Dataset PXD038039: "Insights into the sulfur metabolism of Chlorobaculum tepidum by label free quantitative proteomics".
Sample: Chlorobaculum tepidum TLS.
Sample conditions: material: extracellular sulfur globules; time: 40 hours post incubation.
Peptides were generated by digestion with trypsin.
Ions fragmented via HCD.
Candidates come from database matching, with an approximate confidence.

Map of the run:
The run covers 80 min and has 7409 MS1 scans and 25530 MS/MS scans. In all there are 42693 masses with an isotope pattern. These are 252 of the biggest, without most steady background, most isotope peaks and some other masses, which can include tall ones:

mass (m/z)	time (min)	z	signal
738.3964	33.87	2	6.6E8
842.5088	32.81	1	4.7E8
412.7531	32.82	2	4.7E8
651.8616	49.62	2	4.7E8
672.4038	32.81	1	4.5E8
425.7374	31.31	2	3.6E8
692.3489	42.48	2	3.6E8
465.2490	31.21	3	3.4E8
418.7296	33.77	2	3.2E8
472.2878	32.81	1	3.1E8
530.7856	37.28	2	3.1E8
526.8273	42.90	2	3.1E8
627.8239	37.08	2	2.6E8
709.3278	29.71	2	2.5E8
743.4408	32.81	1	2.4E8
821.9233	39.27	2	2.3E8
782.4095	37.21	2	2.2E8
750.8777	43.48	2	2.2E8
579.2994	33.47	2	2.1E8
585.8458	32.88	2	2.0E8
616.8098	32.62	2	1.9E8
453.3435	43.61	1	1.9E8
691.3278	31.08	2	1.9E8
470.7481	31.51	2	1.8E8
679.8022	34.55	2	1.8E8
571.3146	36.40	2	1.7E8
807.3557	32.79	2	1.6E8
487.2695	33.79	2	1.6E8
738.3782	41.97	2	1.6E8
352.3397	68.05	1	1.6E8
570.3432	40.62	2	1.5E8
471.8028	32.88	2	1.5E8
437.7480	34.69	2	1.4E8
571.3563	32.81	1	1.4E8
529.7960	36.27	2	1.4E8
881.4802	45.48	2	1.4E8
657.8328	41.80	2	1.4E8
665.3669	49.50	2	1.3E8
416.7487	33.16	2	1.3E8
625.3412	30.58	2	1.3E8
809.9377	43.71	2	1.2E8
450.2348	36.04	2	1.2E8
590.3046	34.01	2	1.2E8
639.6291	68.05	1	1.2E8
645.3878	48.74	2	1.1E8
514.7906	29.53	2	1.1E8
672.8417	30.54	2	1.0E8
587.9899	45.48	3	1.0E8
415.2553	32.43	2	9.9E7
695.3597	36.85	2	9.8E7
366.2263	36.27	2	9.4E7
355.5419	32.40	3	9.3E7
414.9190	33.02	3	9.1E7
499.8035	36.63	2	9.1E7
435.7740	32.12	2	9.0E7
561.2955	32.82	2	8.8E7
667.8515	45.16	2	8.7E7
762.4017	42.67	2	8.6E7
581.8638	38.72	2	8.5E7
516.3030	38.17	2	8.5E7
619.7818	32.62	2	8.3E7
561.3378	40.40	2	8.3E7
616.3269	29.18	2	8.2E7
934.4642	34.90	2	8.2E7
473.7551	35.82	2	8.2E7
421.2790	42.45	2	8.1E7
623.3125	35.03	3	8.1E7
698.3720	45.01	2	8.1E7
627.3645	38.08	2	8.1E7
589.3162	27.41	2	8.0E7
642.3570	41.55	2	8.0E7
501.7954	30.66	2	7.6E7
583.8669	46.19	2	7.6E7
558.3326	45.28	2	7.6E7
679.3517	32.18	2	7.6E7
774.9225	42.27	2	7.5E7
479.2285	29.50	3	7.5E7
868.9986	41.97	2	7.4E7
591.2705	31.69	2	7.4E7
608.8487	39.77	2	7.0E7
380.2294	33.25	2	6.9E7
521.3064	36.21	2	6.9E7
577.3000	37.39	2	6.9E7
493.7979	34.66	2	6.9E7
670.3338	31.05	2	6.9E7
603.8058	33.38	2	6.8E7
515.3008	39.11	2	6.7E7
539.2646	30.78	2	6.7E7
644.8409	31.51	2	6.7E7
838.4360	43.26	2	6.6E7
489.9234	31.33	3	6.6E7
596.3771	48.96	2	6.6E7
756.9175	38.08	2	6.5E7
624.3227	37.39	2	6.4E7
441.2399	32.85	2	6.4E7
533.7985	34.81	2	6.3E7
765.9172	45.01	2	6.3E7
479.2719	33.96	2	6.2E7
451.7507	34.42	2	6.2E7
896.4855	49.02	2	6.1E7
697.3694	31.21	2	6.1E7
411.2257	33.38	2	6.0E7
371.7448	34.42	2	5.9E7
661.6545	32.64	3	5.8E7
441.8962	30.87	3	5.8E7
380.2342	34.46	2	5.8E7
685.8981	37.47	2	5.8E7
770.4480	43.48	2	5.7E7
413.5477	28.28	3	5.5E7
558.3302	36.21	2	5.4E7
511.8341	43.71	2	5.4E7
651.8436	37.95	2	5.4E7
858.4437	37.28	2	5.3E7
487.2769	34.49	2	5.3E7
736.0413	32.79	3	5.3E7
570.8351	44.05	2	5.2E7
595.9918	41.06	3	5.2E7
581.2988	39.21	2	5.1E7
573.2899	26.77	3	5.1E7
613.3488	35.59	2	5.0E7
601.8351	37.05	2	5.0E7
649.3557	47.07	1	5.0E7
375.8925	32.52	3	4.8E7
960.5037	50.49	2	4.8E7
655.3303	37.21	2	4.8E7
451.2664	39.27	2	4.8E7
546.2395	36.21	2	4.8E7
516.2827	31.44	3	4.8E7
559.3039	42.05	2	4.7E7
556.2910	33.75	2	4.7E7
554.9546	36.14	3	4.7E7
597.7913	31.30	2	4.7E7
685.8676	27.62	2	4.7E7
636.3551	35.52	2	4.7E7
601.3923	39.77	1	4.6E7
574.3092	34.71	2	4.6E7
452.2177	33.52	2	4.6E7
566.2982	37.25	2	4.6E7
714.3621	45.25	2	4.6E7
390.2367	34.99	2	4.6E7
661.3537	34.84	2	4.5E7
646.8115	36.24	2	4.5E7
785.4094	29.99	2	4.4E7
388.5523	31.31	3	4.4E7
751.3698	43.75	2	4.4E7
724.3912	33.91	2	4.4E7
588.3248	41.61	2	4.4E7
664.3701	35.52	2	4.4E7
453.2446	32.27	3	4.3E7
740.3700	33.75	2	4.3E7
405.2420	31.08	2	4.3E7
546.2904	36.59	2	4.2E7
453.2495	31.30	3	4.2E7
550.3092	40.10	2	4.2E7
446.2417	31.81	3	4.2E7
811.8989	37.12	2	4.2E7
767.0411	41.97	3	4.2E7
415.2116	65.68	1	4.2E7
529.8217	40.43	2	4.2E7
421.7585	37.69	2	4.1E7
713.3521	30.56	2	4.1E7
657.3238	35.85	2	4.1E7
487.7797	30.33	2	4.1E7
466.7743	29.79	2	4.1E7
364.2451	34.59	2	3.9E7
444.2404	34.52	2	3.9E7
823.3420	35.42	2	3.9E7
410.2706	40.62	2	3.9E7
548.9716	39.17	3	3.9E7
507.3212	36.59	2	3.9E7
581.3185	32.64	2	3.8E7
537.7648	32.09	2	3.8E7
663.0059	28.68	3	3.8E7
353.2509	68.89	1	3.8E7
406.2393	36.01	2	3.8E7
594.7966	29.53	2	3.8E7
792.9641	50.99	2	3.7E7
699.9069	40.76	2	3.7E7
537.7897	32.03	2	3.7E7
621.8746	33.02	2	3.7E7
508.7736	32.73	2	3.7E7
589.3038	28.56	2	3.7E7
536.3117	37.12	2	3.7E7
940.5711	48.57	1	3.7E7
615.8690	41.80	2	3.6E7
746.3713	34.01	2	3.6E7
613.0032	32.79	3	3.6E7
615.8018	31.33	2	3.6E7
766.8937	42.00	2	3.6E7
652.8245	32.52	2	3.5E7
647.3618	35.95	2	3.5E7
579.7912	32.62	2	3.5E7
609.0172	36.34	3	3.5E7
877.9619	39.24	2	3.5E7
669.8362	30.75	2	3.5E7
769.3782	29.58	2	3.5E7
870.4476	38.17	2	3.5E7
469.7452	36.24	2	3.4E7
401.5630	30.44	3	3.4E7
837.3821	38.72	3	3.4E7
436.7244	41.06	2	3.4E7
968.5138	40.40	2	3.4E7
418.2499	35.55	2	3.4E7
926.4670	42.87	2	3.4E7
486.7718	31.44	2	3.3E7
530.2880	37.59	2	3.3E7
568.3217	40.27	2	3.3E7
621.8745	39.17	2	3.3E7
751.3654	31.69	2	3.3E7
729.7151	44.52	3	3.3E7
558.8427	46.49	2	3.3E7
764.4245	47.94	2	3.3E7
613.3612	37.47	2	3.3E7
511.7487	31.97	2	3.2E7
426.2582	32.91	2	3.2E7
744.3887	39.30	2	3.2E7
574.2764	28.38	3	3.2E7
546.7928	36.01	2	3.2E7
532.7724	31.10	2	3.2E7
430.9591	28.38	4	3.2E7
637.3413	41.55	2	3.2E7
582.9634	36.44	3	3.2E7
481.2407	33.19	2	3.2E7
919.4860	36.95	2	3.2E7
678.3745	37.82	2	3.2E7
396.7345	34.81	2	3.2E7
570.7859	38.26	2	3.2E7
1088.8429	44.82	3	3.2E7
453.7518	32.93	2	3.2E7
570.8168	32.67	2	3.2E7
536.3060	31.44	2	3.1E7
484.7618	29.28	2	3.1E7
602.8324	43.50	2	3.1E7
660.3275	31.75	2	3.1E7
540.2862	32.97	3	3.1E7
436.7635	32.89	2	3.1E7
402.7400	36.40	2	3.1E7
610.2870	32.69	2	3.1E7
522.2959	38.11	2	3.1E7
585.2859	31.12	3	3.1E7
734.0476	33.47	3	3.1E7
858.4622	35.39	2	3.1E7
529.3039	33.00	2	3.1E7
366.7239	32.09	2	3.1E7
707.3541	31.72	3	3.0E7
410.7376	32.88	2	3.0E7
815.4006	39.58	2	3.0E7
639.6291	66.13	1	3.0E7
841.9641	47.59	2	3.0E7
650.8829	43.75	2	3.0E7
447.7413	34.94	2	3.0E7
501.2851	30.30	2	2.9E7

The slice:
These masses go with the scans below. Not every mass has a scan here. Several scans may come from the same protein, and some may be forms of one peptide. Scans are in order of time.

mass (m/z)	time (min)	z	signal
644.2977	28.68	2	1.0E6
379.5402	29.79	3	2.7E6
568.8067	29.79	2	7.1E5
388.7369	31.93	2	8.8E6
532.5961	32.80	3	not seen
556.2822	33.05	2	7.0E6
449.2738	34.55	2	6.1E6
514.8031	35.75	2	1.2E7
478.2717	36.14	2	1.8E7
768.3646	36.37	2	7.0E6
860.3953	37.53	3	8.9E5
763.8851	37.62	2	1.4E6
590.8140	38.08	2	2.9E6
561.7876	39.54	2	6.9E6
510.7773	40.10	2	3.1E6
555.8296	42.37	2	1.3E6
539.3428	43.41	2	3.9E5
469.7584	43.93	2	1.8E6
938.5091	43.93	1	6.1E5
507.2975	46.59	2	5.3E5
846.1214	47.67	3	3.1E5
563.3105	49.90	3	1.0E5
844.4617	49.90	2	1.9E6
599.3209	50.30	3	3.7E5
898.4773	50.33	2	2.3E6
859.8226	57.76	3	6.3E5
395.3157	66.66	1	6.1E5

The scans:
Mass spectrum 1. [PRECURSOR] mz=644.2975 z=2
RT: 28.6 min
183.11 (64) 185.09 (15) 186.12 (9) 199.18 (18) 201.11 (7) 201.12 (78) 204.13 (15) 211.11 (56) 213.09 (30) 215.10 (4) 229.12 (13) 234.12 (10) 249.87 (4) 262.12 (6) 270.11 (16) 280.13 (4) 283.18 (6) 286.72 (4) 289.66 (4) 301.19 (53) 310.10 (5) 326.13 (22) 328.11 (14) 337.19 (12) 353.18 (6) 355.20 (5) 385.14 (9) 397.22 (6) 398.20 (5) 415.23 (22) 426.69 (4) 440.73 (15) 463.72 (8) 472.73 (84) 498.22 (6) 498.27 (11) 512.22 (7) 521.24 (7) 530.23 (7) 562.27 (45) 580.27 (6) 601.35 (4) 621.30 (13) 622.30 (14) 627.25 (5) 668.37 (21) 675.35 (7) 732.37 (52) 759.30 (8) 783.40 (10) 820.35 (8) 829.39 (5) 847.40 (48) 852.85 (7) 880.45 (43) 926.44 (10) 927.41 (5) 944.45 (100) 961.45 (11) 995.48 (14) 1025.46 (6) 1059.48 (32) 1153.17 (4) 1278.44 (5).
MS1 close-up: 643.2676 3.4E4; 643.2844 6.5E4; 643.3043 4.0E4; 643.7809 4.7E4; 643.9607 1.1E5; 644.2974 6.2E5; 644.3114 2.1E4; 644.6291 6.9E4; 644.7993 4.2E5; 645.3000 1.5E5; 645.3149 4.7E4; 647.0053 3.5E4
Call: EVDPDGIM(+15.99)NPGK 0.99
Matched peaks:
185.09 internal DP-CO
186.12 y_2-H2O
201.12 a_2
204.13 y_2
211.11 b_2-H2O
213.09 internal DP
215.10 internal VD
229.12 b_2
270.11 internal PDG
283.18 y_3-H2O
301.19 y_3
326.13 b_3-H2O
328.11 internal DPD
385.14 internal DPDG
397.22 y_4-H2O
398.20 y_4-NH3
415.23 y_4
440.73 y_9-CH4SO++
463.72 y_9-H2O++
472.73 y_9++
498.27 y_5-CH4SO
521.24 y_10-H2O++
562.27 y_5
668.37 y_7-CH4SO
675.35 y_6
732.37 y_7
783.40 y_8-CH4SO
829.39 y_8-H2O
847.40 y_8
880.45 y_9-CH4SO
926.44 y_9-H2O
944.45 y_9
995.48 y_10-CH4SO
1059.48 y_10

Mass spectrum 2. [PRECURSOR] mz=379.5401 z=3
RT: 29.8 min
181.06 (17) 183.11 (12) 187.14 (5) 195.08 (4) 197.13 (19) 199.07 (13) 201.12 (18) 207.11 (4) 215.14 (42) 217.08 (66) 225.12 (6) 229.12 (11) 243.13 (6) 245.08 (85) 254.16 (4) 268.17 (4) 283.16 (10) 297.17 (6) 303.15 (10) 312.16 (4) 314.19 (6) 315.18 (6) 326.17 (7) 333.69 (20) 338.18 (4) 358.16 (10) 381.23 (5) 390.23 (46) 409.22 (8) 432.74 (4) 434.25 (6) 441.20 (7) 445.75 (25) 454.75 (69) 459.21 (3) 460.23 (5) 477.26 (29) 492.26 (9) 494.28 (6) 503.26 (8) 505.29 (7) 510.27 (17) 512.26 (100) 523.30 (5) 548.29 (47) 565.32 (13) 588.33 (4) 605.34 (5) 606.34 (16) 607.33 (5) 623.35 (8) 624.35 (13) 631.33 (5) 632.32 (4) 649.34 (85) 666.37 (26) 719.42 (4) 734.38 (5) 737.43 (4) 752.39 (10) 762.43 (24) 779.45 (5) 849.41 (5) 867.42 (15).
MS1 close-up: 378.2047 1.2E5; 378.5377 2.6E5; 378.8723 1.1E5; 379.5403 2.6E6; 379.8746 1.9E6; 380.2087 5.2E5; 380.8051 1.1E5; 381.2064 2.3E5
Call: IDELTAYRR 0.99
Matched peaks:
187.14 internal LT-CO
197.13 internal LT-H2O
201.12 a_2
215.14 internal LT
217.08 internal DE-CO
225.12 internal EL-H2O
229.12 b_2
243.13 internal EL
245.08 internal DE
283.16 y_4++
314.19 y_2-NH3
333.69 y_5++
358.16 b_3
381.23 y_6-H2O++
390.23 y_6++
445.75 y_7-H2O++
454.75 y_7++
459.21 internal DELT
477.26 y_3-NH3
492.26 internal TAYR
494.28 y_3
503.26 y_8-H2O++
512.26 y_8++
548.29 y_4-NH3
565.32 y_4
649.34 y_5-NH3
666.37 y_5
762.43 y_6-NH3
779.45 y_6

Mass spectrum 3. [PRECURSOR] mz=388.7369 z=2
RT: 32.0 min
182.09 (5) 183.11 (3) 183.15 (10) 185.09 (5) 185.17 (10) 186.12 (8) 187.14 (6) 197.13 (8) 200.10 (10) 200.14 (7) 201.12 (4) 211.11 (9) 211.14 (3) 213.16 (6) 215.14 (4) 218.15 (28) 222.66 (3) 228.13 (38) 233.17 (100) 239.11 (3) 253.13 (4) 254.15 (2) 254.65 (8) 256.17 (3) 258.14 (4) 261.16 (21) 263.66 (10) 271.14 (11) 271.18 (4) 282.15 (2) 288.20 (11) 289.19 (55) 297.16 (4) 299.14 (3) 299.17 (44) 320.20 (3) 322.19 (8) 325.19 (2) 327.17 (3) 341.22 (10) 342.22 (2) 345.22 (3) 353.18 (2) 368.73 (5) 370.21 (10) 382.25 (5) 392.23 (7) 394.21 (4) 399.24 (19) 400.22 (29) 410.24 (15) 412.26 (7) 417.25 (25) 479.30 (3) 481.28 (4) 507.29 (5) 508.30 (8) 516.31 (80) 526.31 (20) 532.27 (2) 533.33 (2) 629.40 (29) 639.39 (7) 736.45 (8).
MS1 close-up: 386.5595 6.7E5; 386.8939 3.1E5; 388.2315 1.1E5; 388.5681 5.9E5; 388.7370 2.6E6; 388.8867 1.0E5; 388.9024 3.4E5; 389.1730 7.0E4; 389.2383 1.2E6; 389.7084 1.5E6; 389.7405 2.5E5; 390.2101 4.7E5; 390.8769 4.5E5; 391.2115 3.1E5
Call: FLVQAAK 0.99
Matched peaks:
185.17 internal LV-CO
200.10 internal QA
200.14 y_2-H2O
201.12 y_2-NH3
213.16 internal LV
218.15 y_2
228.13 internal VQ
233.17 a_2
261.16 b_2
271.14 internal QAA
271.18 y_3-H2O
289.19 y_3
299.17 internal VQA
341.22 internal LVQ
342.22 b_3-H2O
370.21 internal VQAA
399.24 y_4-H2O
400.22 y_4-NH3
412.26 internal LVQA
417.25 y_4
516.31 y_5
629.40 y_6

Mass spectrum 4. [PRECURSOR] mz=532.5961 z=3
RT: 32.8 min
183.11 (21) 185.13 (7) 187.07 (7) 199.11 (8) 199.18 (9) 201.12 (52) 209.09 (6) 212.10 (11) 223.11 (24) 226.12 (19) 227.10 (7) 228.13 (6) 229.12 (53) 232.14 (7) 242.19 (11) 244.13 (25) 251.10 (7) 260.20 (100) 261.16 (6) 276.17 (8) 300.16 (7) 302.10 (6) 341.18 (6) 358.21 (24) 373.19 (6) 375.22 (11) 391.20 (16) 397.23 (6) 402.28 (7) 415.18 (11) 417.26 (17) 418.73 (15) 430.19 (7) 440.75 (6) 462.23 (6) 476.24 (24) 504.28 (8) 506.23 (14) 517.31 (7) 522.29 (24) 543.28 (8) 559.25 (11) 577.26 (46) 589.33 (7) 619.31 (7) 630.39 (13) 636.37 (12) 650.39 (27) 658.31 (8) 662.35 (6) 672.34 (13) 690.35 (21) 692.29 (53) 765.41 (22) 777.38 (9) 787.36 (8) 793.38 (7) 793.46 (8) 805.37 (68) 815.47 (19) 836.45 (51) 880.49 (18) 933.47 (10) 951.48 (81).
Call: SGNDITDKM(+15.99)FLPNK 0.50
Matched peaks:
244.13 y_2-NH3
261.16 y_2
341.18 y_3-NH3
358.21 y_3

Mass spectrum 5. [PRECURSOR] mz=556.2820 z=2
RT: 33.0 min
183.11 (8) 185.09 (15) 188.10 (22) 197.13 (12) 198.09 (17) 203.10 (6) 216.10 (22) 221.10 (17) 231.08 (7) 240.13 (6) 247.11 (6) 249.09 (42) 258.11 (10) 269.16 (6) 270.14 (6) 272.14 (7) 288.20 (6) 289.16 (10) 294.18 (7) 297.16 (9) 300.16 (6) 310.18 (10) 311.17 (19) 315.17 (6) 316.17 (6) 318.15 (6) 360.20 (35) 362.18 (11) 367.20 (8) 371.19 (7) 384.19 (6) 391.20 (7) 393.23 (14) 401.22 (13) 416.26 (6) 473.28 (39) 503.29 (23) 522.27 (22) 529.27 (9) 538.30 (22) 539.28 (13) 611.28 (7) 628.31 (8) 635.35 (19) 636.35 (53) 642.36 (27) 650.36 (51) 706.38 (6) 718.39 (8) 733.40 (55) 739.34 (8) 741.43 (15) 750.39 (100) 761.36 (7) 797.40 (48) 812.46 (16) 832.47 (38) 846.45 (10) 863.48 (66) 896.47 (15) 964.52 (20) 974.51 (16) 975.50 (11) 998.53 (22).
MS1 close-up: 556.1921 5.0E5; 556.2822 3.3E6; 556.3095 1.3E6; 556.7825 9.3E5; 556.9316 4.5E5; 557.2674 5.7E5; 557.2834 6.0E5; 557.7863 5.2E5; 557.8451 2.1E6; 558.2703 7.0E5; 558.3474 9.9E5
Call: M(+15.99)TLNYLANR 0.99
Matched peaks:
185.09 b_2-CH4SO
221.10 a_2
231.08 b_2-H2O
249.09 b_2
272.14 y_2-NH3
289.16 y_2
360.20 y_3
362.18 b_3
391.20 internal LNY
473.28 y_4
636.35 y_5
750.39 y_6
846.45 y_7-NH3
863.48 y_7
964.52 y_8

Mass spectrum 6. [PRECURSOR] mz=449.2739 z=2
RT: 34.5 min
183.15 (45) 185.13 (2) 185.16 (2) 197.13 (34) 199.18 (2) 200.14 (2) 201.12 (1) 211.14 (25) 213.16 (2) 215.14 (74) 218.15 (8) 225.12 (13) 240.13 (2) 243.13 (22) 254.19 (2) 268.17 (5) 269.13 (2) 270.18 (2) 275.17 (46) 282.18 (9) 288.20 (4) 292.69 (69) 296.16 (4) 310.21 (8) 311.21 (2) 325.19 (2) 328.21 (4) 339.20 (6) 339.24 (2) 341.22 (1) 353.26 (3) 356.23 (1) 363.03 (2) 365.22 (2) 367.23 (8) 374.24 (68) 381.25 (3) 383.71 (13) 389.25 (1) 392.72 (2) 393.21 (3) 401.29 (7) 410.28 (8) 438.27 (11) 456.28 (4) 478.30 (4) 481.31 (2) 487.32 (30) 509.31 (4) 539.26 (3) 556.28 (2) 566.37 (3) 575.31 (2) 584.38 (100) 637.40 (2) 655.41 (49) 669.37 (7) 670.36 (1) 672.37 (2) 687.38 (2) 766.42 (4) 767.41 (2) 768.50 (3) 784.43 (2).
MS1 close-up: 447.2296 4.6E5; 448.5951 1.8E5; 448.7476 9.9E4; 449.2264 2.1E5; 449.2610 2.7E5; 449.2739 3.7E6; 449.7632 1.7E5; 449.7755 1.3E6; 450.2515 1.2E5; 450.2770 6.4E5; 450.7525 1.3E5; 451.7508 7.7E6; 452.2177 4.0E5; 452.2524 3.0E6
Call: ELAPIVGAK 0.99
Matched peaks:
183.15 internal PI-CO
185.13 internal LA
185.16 internal IV-CO
200.14 y_2-H2O
201.12 y_2-NH3
211.14 internal PI
213.16 internal IV
215.14 a_2
218.15 y_2
225.12 b_2-H2O
243.13 b_2
270.18 internal IVG
275.17 y_3
282.18 internal LAP
292.69 y_6++
296.16 b_3-H2O
310.21 internal PIV
328.21 y_7++
341.22 internal IVGA
356.23 y_4-H2O
367.23 internal PIVG
374.24 y_4
381.25 internal APIV
393.21 b_4-H2O
438.27 internal PIVGA
487.32 y_5
584.38 y_6
655.41 y_7
768.50 y_8

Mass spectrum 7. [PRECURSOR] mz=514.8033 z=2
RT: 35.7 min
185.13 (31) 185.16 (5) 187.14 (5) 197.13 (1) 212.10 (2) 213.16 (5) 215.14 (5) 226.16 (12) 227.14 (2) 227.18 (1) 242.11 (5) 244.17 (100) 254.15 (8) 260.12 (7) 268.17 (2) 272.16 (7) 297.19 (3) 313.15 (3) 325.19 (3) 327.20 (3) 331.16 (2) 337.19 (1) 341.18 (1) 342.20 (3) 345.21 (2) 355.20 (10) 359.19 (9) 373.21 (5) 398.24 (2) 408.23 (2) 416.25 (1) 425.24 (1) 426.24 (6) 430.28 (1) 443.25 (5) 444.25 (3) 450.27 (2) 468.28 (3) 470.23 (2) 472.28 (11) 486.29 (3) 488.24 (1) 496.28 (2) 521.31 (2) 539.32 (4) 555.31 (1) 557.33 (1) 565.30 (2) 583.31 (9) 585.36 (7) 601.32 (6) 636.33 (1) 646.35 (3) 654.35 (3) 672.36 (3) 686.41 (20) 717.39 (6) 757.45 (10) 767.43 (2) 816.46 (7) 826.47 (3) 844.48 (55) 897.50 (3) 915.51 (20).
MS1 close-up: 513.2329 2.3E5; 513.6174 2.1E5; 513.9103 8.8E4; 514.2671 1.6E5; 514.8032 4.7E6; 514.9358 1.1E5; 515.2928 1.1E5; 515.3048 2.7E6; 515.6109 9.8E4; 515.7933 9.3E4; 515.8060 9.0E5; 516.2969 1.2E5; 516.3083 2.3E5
Call: LASATILDPK 0.99
Matched peaks:
185.13 b_2
187.14 internal TI-CO
197.13 internal TI-H2O
215.14 internal TI
226.16 y_2-H2O
227.14 y_2-NH3
227.18 internal IL
242.11 internal SAT-H2O
244.17 y_2
254.15 b_3-H2O
260.12 internal SAT
272.16 b_3
325.19 b_4-H2O
331.16 internal ASAT
341.18 y_3-H2O
342.20 internal ILD
359.19 y_3
373.21 internal SATI
416.25 a_5
426.24 b_5-H2O
443.25 internal TILD
444.25 b_5
472.28 y_4
539.32 b_6-H2O
557.33 b_6
585.36 y_5
686.41 y_6
757.45 y_7
767.43 b_8-H2O
826.47 y_8-H2O
844.48 y_8
897.50 y_9-H2O
915.51 y_9
Probable second peptide in the scan: VLVATDIAAR (2+, m/z 514.81): b_2 213.16, y_4 430.28, y_6 646.35, y_7 717.39, y_8 816.46

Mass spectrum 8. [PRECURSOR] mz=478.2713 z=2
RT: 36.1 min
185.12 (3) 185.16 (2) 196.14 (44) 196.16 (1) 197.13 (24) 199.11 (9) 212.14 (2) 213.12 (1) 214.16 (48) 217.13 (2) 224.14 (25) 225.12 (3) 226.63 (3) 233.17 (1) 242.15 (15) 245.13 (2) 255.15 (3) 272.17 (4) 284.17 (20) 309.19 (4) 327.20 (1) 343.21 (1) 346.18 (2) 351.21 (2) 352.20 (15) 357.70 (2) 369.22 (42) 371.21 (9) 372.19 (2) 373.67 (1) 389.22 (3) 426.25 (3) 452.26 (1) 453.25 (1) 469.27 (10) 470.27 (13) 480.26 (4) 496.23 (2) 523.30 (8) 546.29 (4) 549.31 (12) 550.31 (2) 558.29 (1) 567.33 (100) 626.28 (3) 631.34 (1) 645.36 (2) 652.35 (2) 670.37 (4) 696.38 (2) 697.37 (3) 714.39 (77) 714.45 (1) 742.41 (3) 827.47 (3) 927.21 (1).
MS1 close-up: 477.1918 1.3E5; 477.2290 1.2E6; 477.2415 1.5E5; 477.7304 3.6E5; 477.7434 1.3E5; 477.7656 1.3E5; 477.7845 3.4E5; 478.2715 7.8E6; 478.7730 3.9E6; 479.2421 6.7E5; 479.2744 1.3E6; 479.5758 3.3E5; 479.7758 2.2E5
Call: QIFPTPPR 0.99
Matched peaks:
199.11 internal PT
214.16 a_2
217.13 internal FP-CO
224.14 b_2-H2O
225.12 b_2-NH3
226.63 y_4-H2O++
242.15 b_2
245.13 internal FP
255.15 y_2-NH3
272.17 y_2
284.17 y_5++
346.18 internal FPT
351.21 y_3-H2O
352.20 y_3-NH3
357.70 y_6++
369.22 y_3
371.21 b_3-H2O
372.19 b_3-NH3
389.22 b_3
452.26 y_4-H2O
453.25 y_4-NH3
469.27 p-H2O++
470.27 y_4
549.31 y_5-H2O
567.33 y_5
696.38 y_6-H2O
697.37 y_6-NH3
714.39 y_6
827.47 y_7

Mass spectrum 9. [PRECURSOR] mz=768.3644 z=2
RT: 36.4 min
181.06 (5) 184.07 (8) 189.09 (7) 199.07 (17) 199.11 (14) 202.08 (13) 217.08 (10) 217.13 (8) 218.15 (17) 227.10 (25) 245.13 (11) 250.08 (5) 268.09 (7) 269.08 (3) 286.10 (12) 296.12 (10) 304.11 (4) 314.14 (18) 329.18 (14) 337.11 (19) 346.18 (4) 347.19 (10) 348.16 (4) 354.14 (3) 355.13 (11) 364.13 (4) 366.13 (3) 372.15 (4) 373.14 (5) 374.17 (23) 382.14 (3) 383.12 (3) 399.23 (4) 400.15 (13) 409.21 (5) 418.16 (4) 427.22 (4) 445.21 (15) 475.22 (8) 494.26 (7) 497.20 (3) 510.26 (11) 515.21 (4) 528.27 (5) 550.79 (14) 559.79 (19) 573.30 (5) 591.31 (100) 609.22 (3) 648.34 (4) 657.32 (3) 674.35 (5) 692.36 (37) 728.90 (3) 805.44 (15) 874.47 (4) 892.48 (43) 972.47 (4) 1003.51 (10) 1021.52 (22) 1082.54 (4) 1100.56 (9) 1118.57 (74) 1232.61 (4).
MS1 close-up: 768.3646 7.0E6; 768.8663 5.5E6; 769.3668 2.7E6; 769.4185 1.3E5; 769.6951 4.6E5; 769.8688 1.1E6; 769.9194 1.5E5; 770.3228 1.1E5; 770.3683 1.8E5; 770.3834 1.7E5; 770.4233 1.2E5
Call: ESSNPESLTPFEAK 0.99
Matched peaks:
184.07 internal SN-H2O
189.09 a_2
199.07 b_2-H2O
199.11 internal TP
202.08 internal SN
217.08 b_2
217.13 internal PF-CO
218.15 y_2
227.10 internal PE
245.13 internal PF
286.10 b_3-H2O
296.12 internal PES-H2O
304.11 b_3
314.14 internal PES
329.18 y_3-H2O
346.18 internal TPF
347.19 y_3
348.16 internal FEA
374.17 internal PFE
399.23 internal SLTP
400.15 b_4-H2O
418.16 b_4
427.22 internal PESL
445.21 internal PFEA
475.22 internal TPFE
494.26 y_4
497.20 b_5-H2O
515.21 b_5
528.27 internal PESLT
550.79 y_10-H2O++
559.79 y_10++
573.30 y_5-H2O
591.31 y_5
674.35 y_6-H2O
692.36 y_6
805.44 y_7
874.47 y_8-H2O
892.48 y_8
1003.51 y_9-H2O
1021.52 y_9
1100.56 y_10-H2O
1118.57 y_10
1232.61 y_11

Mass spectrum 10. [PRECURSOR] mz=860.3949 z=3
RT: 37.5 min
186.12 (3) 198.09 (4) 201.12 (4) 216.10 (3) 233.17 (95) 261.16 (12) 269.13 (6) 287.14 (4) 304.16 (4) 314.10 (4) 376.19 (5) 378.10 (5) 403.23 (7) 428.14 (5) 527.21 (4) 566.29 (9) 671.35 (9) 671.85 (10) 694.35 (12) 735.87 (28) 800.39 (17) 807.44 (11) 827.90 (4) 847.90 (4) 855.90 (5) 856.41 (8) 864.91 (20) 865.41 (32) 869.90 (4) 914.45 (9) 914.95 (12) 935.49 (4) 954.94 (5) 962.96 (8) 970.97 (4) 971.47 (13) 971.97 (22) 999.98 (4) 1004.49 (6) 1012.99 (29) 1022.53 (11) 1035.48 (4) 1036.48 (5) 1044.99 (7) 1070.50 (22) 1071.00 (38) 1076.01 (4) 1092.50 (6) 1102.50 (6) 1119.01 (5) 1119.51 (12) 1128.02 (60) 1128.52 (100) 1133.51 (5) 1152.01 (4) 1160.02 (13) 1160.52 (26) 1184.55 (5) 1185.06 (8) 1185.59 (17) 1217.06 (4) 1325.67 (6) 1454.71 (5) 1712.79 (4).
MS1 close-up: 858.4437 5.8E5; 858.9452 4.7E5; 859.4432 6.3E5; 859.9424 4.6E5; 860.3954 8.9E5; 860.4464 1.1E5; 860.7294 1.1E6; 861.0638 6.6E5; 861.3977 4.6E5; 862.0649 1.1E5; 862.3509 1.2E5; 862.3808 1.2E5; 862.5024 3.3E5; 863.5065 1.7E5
Call: FIDDM(+15.99)NVEEERYSQLQYVER 0.99
Matched peaks:
198.09 internal SQ-H2O
216.10 internal SQ
233.17 a_2
261.16 b_2
287.14 y_2-NH3
304.16 y_2
376.19 b_3
378.10 internal DDM(+15.99)
403.23 y_3
566.29 y_4
671.35 y_10++
671.85 y_10++ iso1
694.35 y_5
735.87 y_11++
800.39 y_12++
807.44 y_6
855.90 y_13-H2O++
856.41 y_13-H2O++ iso1
864.91 y_13++
865.41 y_13++ iso1
914.45 y_14++
914.95 y_14++ iso1
935.49 y_7
962.96 y_15-NH3++
971.47 y_15++
971.97 y_15++ iso1
1012.99 y_16-CH4SO++
1022.53 y_8
1036.48 y_16-NH3++
1044.99 y_16++
1070.50 y_17-CH4SO++
1071.00 y_17-CH4SO++ iso1
1102.50 y_17++
1128.02 y_18-CH4SO++
1128.52 y_18-CH4SO++ iso1
1160.02 y_18++
1160.52 y_18++ iso1
1185.59 y_9

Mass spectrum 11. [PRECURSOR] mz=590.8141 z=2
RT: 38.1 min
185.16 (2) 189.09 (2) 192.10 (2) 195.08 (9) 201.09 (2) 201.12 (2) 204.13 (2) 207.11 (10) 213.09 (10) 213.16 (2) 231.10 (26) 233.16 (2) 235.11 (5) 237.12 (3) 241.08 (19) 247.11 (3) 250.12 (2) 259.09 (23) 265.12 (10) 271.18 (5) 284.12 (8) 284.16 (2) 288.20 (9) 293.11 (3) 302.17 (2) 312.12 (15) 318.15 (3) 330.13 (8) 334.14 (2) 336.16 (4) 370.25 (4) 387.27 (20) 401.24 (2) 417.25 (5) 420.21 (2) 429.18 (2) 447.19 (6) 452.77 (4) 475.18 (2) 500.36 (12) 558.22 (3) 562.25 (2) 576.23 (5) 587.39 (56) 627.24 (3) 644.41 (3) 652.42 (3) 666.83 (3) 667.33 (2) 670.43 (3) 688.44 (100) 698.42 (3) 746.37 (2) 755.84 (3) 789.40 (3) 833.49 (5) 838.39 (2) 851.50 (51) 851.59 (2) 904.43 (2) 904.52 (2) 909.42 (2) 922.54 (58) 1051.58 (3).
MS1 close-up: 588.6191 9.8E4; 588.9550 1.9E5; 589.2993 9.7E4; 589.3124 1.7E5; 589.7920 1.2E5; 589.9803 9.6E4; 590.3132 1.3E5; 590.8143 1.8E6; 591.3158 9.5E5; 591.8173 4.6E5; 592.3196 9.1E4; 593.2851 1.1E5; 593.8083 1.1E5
Call: EEAYTSIVLR 0.99
Matched peaks:
185.16 internal IV-CO
189.09 internal TS
201.09 internal EA
201.12 internal SI
207.11 internal AY-CO
213.16 internal IV
231.10 a_2
235.11 internal AY
237.12 internal YT-CO
241.08 b_2-H2O
247.11 internal YT-H2O
259.09 b_2
265.12 internal YT
271.18 y_2-NH3
284.16 internal TSI-H2O
288.20 y_2
302.17 internal TSI
312.12 b_3-H2O
318.15 internal AYT-H2O
330.13 b_3
336.16 internal AYT
370.25 y_3-NH3
387.27 y_3
401.24 internal TSIV
417.25 y_7-H2O++
452.77 y_8-H2O++
475.18 b_4-H2O
500.36 y_4
576.23 b_5-H2O
587.39 y_5
670.43 y_6-H2O
688.44 y_6
833.49 y_7-H2O
851.50 y_7
904.52 y_8-H2O
922.54 y_8
1051.58 y_9

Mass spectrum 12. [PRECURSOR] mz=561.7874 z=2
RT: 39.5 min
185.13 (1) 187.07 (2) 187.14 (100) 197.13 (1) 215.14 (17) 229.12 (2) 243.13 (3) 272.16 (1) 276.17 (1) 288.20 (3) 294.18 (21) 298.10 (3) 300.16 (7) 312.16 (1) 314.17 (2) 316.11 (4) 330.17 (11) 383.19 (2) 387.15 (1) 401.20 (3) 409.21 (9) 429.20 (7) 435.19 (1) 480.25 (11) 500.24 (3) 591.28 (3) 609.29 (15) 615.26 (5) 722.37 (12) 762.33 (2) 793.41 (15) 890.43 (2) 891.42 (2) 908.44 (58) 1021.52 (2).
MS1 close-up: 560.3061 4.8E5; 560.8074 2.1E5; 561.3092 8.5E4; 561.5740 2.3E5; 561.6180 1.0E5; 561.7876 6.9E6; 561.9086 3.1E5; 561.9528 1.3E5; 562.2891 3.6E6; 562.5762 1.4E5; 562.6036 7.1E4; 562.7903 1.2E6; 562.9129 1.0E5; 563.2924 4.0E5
Call: TLDAIEADFK 0.99
Matched peaks:
185.13 internal AI
187.07 internal DA
187.14 a_2
197.13 b_2-H2O
215.14 b_2
229.12 internal LD
243.13 internal IE
276.17 y_2-H2O
294.18 y_2
298.10 internal EAD-H2O
300.16 internal LDA
312.16 b_3-H2O
314.17 internal AIE
316.11 internal EAD
330.17 b_3
383.19 b_4-H2O
401.20 b_4
409.21 y_3
429.20 internal DAIE
480.25 y_4
591.28 y_5-H2O
609.29 y_5
722.37 y_6
793.41 y_7
890.43 y_8-H2O
891.42 y_8-NH3
908.44 y_8
1021.52 y_9

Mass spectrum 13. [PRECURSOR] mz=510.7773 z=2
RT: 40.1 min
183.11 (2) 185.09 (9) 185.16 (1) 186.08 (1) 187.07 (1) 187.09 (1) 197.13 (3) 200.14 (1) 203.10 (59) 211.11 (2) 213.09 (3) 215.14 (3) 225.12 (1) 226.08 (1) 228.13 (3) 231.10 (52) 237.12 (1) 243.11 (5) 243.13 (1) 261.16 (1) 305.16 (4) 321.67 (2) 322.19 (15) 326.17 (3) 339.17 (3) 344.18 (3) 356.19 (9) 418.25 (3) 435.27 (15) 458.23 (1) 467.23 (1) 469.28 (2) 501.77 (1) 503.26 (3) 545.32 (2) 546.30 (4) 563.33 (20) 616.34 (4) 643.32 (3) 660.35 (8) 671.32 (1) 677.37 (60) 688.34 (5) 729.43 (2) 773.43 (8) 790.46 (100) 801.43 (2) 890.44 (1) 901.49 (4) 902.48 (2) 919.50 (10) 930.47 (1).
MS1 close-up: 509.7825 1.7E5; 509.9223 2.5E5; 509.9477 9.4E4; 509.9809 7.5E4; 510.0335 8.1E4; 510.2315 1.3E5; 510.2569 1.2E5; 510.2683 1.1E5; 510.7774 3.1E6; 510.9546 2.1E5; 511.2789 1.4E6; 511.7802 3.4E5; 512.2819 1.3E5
Call: TELNQLFR 0.99
Matched peaks:
200.14 internal LN-CO
203.10 a_2
213.09 b_2-H2O
215.14 internal EL-CO
225.12 internal EL-H2O
228.13 internal LN
231.10 b_2
243.11 internal NQ
243.13 internal EL
261.16 internal LF
305.16 y_2-NH3
322.19 y_2
326.17 b_3-H2O
344.18 b_3
356.19 internal LNQ
418.25 y_3-NH3
435.27 y_3
458.23 b_4
469.28 internal LNQL
501.77 p-H2O++
503.26 internal NQLF
545.32 y_4-H2O
546.30 y_4-NH3
563.33 y_4
660.35 y_5-NH3
677.37 y_5
773.43 y_6-NH3
790.46 y_6
901.49 y_7-H2O
902.48 y_7-NH3
919.50 y_7

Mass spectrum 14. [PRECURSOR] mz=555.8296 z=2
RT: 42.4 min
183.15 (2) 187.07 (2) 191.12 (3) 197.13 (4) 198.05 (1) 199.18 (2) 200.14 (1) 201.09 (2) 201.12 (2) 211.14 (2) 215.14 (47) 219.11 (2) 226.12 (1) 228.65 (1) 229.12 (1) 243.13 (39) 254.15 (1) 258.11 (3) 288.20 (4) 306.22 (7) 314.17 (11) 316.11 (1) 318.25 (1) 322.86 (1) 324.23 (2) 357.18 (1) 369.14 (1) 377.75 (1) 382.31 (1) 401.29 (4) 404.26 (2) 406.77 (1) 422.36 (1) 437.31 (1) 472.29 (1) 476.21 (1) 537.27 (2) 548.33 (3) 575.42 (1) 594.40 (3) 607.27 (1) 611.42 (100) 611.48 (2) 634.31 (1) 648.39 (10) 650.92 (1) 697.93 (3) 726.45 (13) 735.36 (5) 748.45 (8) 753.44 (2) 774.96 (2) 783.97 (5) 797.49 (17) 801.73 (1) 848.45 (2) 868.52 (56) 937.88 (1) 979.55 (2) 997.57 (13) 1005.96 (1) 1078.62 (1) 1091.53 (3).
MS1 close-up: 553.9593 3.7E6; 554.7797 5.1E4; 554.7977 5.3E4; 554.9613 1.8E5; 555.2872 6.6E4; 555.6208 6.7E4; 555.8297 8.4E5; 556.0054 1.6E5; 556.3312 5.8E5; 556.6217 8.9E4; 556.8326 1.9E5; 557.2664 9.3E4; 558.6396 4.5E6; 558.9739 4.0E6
Call: LEAADPLLLR 0.99
Matched peaks:
183.15 internal PL-CO
187.07 internal AD
201.09 internal EA
211.14 internal PL
215.14 a_2
243.13 b_2
258.11 internal AAD
288.20 y_2
306.22 y_5++
314.17 b_3
324.23 internal PLL
401.29 y_3
437.31 internal PLLL
594.40 y_5-NH3
611.42 y_5
726.45 y_6
797.49 y_7
868.52 y_8
979.55 y_9-H2O
997.57 y_9
Probable second peptide in the scan: FAELINEITDDTRK (3+, m/z 555.62): b_2 219.11, y_3 404.26, y_6 735.36, y_7 848.45, y_9 1091.53

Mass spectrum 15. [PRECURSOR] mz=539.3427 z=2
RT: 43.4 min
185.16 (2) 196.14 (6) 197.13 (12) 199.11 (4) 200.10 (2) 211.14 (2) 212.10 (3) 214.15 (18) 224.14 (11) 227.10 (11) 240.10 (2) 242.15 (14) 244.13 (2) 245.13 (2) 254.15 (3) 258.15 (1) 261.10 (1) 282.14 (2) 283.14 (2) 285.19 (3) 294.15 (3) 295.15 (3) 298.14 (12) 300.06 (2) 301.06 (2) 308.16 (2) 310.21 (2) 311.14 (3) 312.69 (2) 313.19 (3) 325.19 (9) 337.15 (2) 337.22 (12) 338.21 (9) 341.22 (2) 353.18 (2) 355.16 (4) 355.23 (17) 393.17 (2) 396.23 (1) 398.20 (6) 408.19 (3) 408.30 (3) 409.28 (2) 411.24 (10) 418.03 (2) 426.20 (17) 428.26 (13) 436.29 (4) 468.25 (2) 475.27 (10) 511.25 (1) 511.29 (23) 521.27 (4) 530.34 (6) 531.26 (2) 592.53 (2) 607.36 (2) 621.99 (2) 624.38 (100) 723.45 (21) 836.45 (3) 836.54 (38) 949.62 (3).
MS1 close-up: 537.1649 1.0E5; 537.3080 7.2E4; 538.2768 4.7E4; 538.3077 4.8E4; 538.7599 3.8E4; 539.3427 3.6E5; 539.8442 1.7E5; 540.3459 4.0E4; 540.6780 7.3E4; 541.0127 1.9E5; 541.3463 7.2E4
Call: QLLVPVPGVR 0.99
Matched peaks:
197.13 internal VP
214.15 a_2
224.14 b_2-H2O
242.15 b_2
254.15 internal VPG
310.21 internal LVP
312.69 y_6++
337.22 b_3-H2O
338.21 b_3-NH3
355.23 b_3
409.28 internal LVPV
411.24 y_4-NH3
428.26 y_4
436.29 b_4-H2O
530.34 p-H2O++
607.36 y_6-NH3
624.38 y_6
723.45 y_7
836.54 y_8
949.62 y_9

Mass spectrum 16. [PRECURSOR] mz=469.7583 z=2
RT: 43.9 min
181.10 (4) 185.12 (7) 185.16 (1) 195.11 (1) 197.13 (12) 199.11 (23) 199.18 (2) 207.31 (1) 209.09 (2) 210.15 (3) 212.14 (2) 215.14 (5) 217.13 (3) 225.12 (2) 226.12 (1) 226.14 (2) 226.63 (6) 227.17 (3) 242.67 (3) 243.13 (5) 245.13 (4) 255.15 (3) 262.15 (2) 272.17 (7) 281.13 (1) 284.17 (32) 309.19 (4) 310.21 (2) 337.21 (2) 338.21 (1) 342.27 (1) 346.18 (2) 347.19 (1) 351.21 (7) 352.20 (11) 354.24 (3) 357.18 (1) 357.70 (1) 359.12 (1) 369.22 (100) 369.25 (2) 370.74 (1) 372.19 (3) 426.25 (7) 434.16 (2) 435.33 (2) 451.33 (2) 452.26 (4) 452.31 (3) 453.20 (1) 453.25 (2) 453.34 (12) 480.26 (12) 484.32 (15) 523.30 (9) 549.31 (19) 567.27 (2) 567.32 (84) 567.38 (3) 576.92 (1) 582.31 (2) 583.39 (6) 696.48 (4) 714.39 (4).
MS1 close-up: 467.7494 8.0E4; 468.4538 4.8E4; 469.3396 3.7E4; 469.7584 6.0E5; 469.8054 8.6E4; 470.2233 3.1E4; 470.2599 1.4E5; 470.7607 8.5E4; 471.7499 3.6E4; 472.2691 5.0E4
Against scan 8, this peptide measures about 17.03 Da lighter. The peaks in common include scan 8's y_2, y_3, y_5, y_5++, y_6 and y_6++. Shifted by that mass: that scan's b_2 to 225.12, b_3 to 372.19.
Call: (-17.03)-QIFPTPPR 0.99
Matched peaks:
181.10 internal PT-H2O
195.11 internal PP
197.13 a_2
199.11 internal PT
217.13 internal FP-CO
225.12 b_2
226.63 y_4-H2O++
245.13 internal FP
255.15 y_2-NH3
272.17 y_2
284.17 y_5++
346.18 internal FPT
351.21 y_3-H2O
352.20 y_3-NH3
357.70 y_6++
369.22 y_3
372.19 b_3
452.26 y_4-H2O
453.25 y_4-NH3
549.31 y_5-H2O
567.32 y_5
714.39 y_6

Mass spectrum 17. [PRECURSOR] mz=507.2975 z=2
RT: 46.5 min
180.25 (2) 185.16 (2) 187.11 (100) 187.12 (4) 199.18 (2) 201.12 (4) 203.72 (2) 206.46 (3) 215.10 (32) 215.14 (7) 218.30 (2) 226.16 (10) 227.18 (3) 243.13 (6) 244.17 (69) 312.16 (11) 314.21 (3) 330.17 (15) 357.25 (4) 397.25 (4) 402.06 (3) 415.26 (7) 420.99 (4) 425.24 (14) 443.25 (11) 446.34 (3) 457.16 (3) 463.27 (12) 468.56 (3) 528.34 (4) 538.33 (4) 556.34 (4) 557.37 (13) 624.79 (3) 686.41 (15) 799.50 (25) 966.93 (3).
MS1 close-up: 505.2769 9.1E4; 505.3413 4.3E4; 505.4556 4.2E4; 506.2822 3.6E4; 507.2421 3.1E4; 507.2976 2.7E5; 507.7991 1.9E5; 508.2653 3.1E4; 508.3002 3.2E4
Call: DVLESLIPK 0.99
Matched peaks:
187.11 a_2
199.18 internal LI-CO
201.12 internal SL
215.10 b_2
215.14 internal LE-CO
226.16 y_2-H2O
227.18 internal LI
243.13 internal LE
244.17 y_2
312.16 internal LES-H2O
314.21 internal SLI
330.17 internal LES
357.25 y_3
443.25 internal LESL
557.37 y_5
686.41 y_6
799.50 y_7

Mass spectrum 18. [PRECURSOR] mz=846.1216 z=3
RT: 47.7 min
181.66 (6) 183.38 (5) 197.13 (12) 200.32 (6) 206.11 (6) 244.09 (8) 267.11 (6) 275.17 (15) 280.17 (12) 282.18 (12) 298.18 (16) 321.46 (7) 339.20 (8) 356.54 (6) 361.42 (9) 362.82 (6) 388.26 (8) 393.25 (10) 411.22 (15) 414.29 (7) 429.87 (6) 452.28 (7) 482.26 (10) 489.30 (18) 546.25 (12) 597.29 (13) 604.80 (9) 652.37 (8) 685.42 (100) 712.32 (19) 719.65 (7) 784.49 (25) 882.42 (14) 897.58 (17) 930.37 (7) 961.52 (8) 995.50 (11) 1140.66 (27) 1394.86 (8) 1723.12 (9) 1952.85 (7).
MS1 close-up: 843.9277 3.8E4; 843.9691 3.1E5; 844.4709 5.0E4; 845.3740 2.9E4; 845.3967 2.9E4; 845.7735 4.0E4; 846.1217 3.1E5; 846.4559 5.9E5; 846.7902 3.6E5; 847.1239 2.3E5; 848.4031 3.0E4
Call: VAPAIEADDLGGTSVGDALVPVTIAGK 0.90
Matched peaks:
197.13 internal VP
244.09 internal GDA
275.17 y_3
280.17 internal PVT-H2O
282.18 internal PAI
298.18 internal PVT
339.20 b_4
388.26 y_4
411.22 internal PAIE
452.28 b_5
482.26 internal PAIEA
489.30 y_5
597.29 internal PAIEAD
652.37 b_7
685.42 y_7
784.49 y_8
882.42 b_9
897.58 y_9
995.50 b_10
1140.66 y_12

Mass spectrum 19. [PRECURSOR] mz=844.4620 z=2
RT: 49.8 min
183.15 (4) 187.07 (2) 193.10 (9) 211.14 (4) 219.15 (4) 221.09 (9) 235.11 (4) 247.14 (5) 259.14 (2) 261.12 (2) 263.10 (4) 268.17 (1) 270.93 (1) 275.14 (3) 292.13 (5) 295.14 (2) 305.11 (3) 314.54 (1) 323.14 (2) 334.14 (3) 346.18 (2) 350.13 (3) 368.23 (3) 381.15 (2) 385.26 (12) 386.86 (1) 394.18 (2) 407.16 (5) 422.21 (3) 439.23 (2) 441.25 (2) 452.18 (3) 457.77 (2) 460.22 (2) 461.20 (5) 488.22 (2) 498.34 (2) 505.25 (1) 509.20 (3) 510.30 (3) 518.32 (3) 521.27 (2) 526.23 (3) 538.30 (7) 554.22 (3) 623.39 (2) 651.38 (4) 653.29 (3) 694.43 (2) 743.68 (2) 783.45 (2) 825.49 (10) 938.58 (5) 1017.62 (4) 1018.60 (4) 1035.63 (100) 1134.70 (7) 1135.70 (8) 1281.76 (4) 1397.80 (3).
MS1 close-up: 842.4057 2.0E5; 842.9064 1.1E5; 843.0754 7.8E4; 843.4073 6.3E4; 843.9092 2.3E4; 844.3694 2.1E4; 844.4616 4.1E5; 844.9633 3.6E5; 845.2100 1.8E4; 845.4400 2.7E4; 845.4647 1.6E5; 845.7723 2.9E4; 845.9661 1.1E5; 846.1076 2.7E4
Call: GYADFVPLGGNVIPLR 0.99
Matched peaks:
183.15 internal PL-CO
187.07 internal AD
193.10 a_2
211.14 internal PL
219.15 internal FV-CO
221.09 b_2
235.11 internal YA
247.14 internal FV
263.10 internal DF
268.17 internal PLG
292.13 b_3
334.14 internal ADF
350.13 internal YAD
368.23 y_3-NH3
385.26 y_3
407.16 b_4
439.23 internal PLGGN
498.34 y_4
518.32 y_10++
526.23 a_5
538.30 internal PLGGNV
554.22 b_5
653.29 b_6
694.43 y_6-NH3
825.49 y_8
938.58 y_9
1018.60 y_10-NH3
1035.63 y_10
1134.70 y_11
1135.70 y_11 iso1
1281.76 y_12

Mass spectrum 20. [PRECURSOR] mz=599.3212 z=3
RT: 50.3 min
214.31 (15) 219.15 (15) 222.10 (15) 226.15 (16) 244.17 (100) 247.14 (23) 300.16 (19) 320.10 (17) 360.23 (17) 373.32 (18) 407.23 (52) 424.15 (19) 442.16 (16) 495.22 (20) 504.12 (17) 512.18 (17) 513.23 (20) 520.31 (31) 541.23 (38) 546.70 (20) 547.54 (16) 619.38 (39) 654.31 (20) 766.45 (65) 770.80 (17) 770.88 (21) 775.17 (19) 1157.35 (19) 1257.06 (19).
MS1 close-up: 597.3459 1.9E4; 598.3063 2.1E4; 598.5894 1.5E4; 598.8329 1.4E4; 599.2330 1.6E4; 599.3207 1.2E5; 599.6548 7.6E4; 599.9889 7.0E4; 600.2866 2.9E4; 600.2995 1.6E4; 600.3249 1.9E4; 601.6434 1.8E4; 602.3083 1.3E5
Call: EGTDGVITSAVFVLYPK 0.90
Matched peaks:
219.15 internal VF-CO
244.17 y_2
247.14 internal VF
360.23 internal FVL
407.23 y_3
442.16 b_5-H2O
520.31 y_4
541.23 b_6-H2O
619.38 y_5
654.31 b_7-H2O
766.45 y_6

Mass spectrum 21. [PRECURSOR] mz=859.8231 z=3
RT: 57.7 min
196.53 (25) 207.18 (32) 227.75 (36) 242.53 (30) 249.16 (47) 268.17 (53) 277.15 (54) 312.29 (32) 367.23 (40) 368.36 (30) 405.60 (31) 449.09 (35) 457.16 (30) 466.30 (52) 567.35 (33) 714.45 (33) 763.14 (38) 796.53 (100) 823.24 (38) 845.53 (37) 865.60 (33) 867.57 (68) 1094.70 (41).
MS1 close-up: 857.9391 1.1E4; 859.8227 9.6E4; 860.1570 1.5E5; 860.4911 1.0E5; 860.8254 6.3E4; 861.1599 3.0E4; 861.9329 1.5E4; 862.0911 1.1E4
Call: LYLPVAVVTPDDEAQVAPLIAAIAK 0.60
Matched peaks:
249.16 a_2
268.17 internal PVA
277.15 b_2
367.23 internal PVAV
466.30 internal PVAVV
567.35 internal PVAVVT
796.53 y_8
867.57 y_9
1094.70 y_11

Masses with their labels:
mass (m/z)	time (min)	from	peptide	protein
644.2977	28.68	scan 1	EVDPDGIM(+15.99)NPGK	Oxidoreductase, FAD-binding (Q8KDB5)
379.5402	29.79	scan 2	IDELTAYRR	Oxidoreductase, FAD-binding (Q8KDB5)
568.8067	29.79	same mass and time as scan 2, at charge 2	IDELTAYRR	Oxidoreductase, FAD-binding (Q8KDB5)
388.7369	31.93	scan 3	FLVQAAK	Oxidoreductase, FAD-binding (Q8KDB5)
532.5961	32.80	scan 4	SGNDITDKM(+15.99)FLPNK (only a guess)	Sulfide-quinone reductase, putative (Q8KG51), if the peptide is right
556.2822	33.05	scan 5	M(+15.99)TLNYLANR	Oxidoreductase, FAD-binding (Q8KDB5)
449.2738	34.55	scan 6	ELAPIVGAK	Oxidoreductase, FAD-binding (Q8KDB5)
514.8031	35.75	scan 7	LASATILDPK	greA
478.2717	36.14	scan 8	QIFPTPPR	Sulfide-quinone reductase, putative (Q8KG51)
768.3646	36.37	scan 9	ESSNPESLTPFEAK	Oxidoreductase, FAD-binding (Q8KDB5)
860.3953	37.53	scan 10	FIDDM(+15.99)NVEEERYSQLQYVER	Oxidoreductase, FAD-binding (Q8KDB5)
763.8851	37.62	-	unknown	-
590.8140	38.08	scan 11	EEAYTSIVLR	Oxidoreductase, FAD-binding (Q8KDB5)
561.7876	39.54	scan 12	TLDAIEADFK	Oxidoreductase, FAD-binding (Q8KDB5)
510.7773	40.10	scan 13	TELNQLFR	Oxidoreductase, FAD-binding (Q8KDB5)
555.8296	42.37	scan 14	LEAADPLLLR	Oxidoreductase, FAD-binding (Q8KDB5)
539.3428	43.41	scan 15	QLLVPVPGVR	Uncharacterized protein (Q8KG82)
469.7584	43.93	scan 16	(-17.03)-QIFPTPPR	Sulfide-quinone reductase, putative (Q8KG51)
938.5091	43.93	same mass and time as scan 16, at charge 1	(-17.03)-QIFPTPPR	Sulfide-quinone reductase, putative (Q8KG51)
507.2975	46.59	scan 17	DVLESLIPK	Uncharacterized protein (Q8KG82)
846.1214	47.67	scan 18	VAPAIEADDLGGTSVGDALVPVTIAGK	Uncharacterized protein (Q8KG82)
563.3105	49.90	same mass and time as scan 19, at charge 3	GYADFVPLGGNVIPLR	aspB
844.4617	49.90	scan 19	GYADFVPLGGNVIPLR	aspB
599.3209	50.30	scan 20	EGTDGVITSAVFVLYPK	Oxidoreductase, FAD-binding (Q8KDB5)
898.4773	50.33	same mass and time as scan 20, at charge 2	EGTDGVITSAVFVLYPK	Oxidoreductase, FAD-binding (Q8KDB5)
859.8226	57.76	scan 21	LYLPVAVVTPDDEAQVAPLIAAIAK (uncertain)	Oxidoreductase, FAD-binding (Q8KDB5), if the peptide is right
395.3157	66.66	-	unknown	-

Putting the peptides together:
- Scans 1, 2, 3, 5, 6, 9, 10, 11, 12, 13, 14 and 20: 12 peptides of Oxidoreductase, FAD-binding (CT1139, Q8KDB5). These scans cover residues 82-90, 325-341, 490-509, 516-529, 544-553, 563-570, 575-584, 658-678, 821-829, 962-971 and 1148-1154 of its 1160 residues. Scan 21 may belong here too.
- Scans 15, 17 and 18: 3 peptides of Uncharacterized protein (CT0086, Q8KG82). These scans cover residues 181-189 and 279-315 of its 495 residues.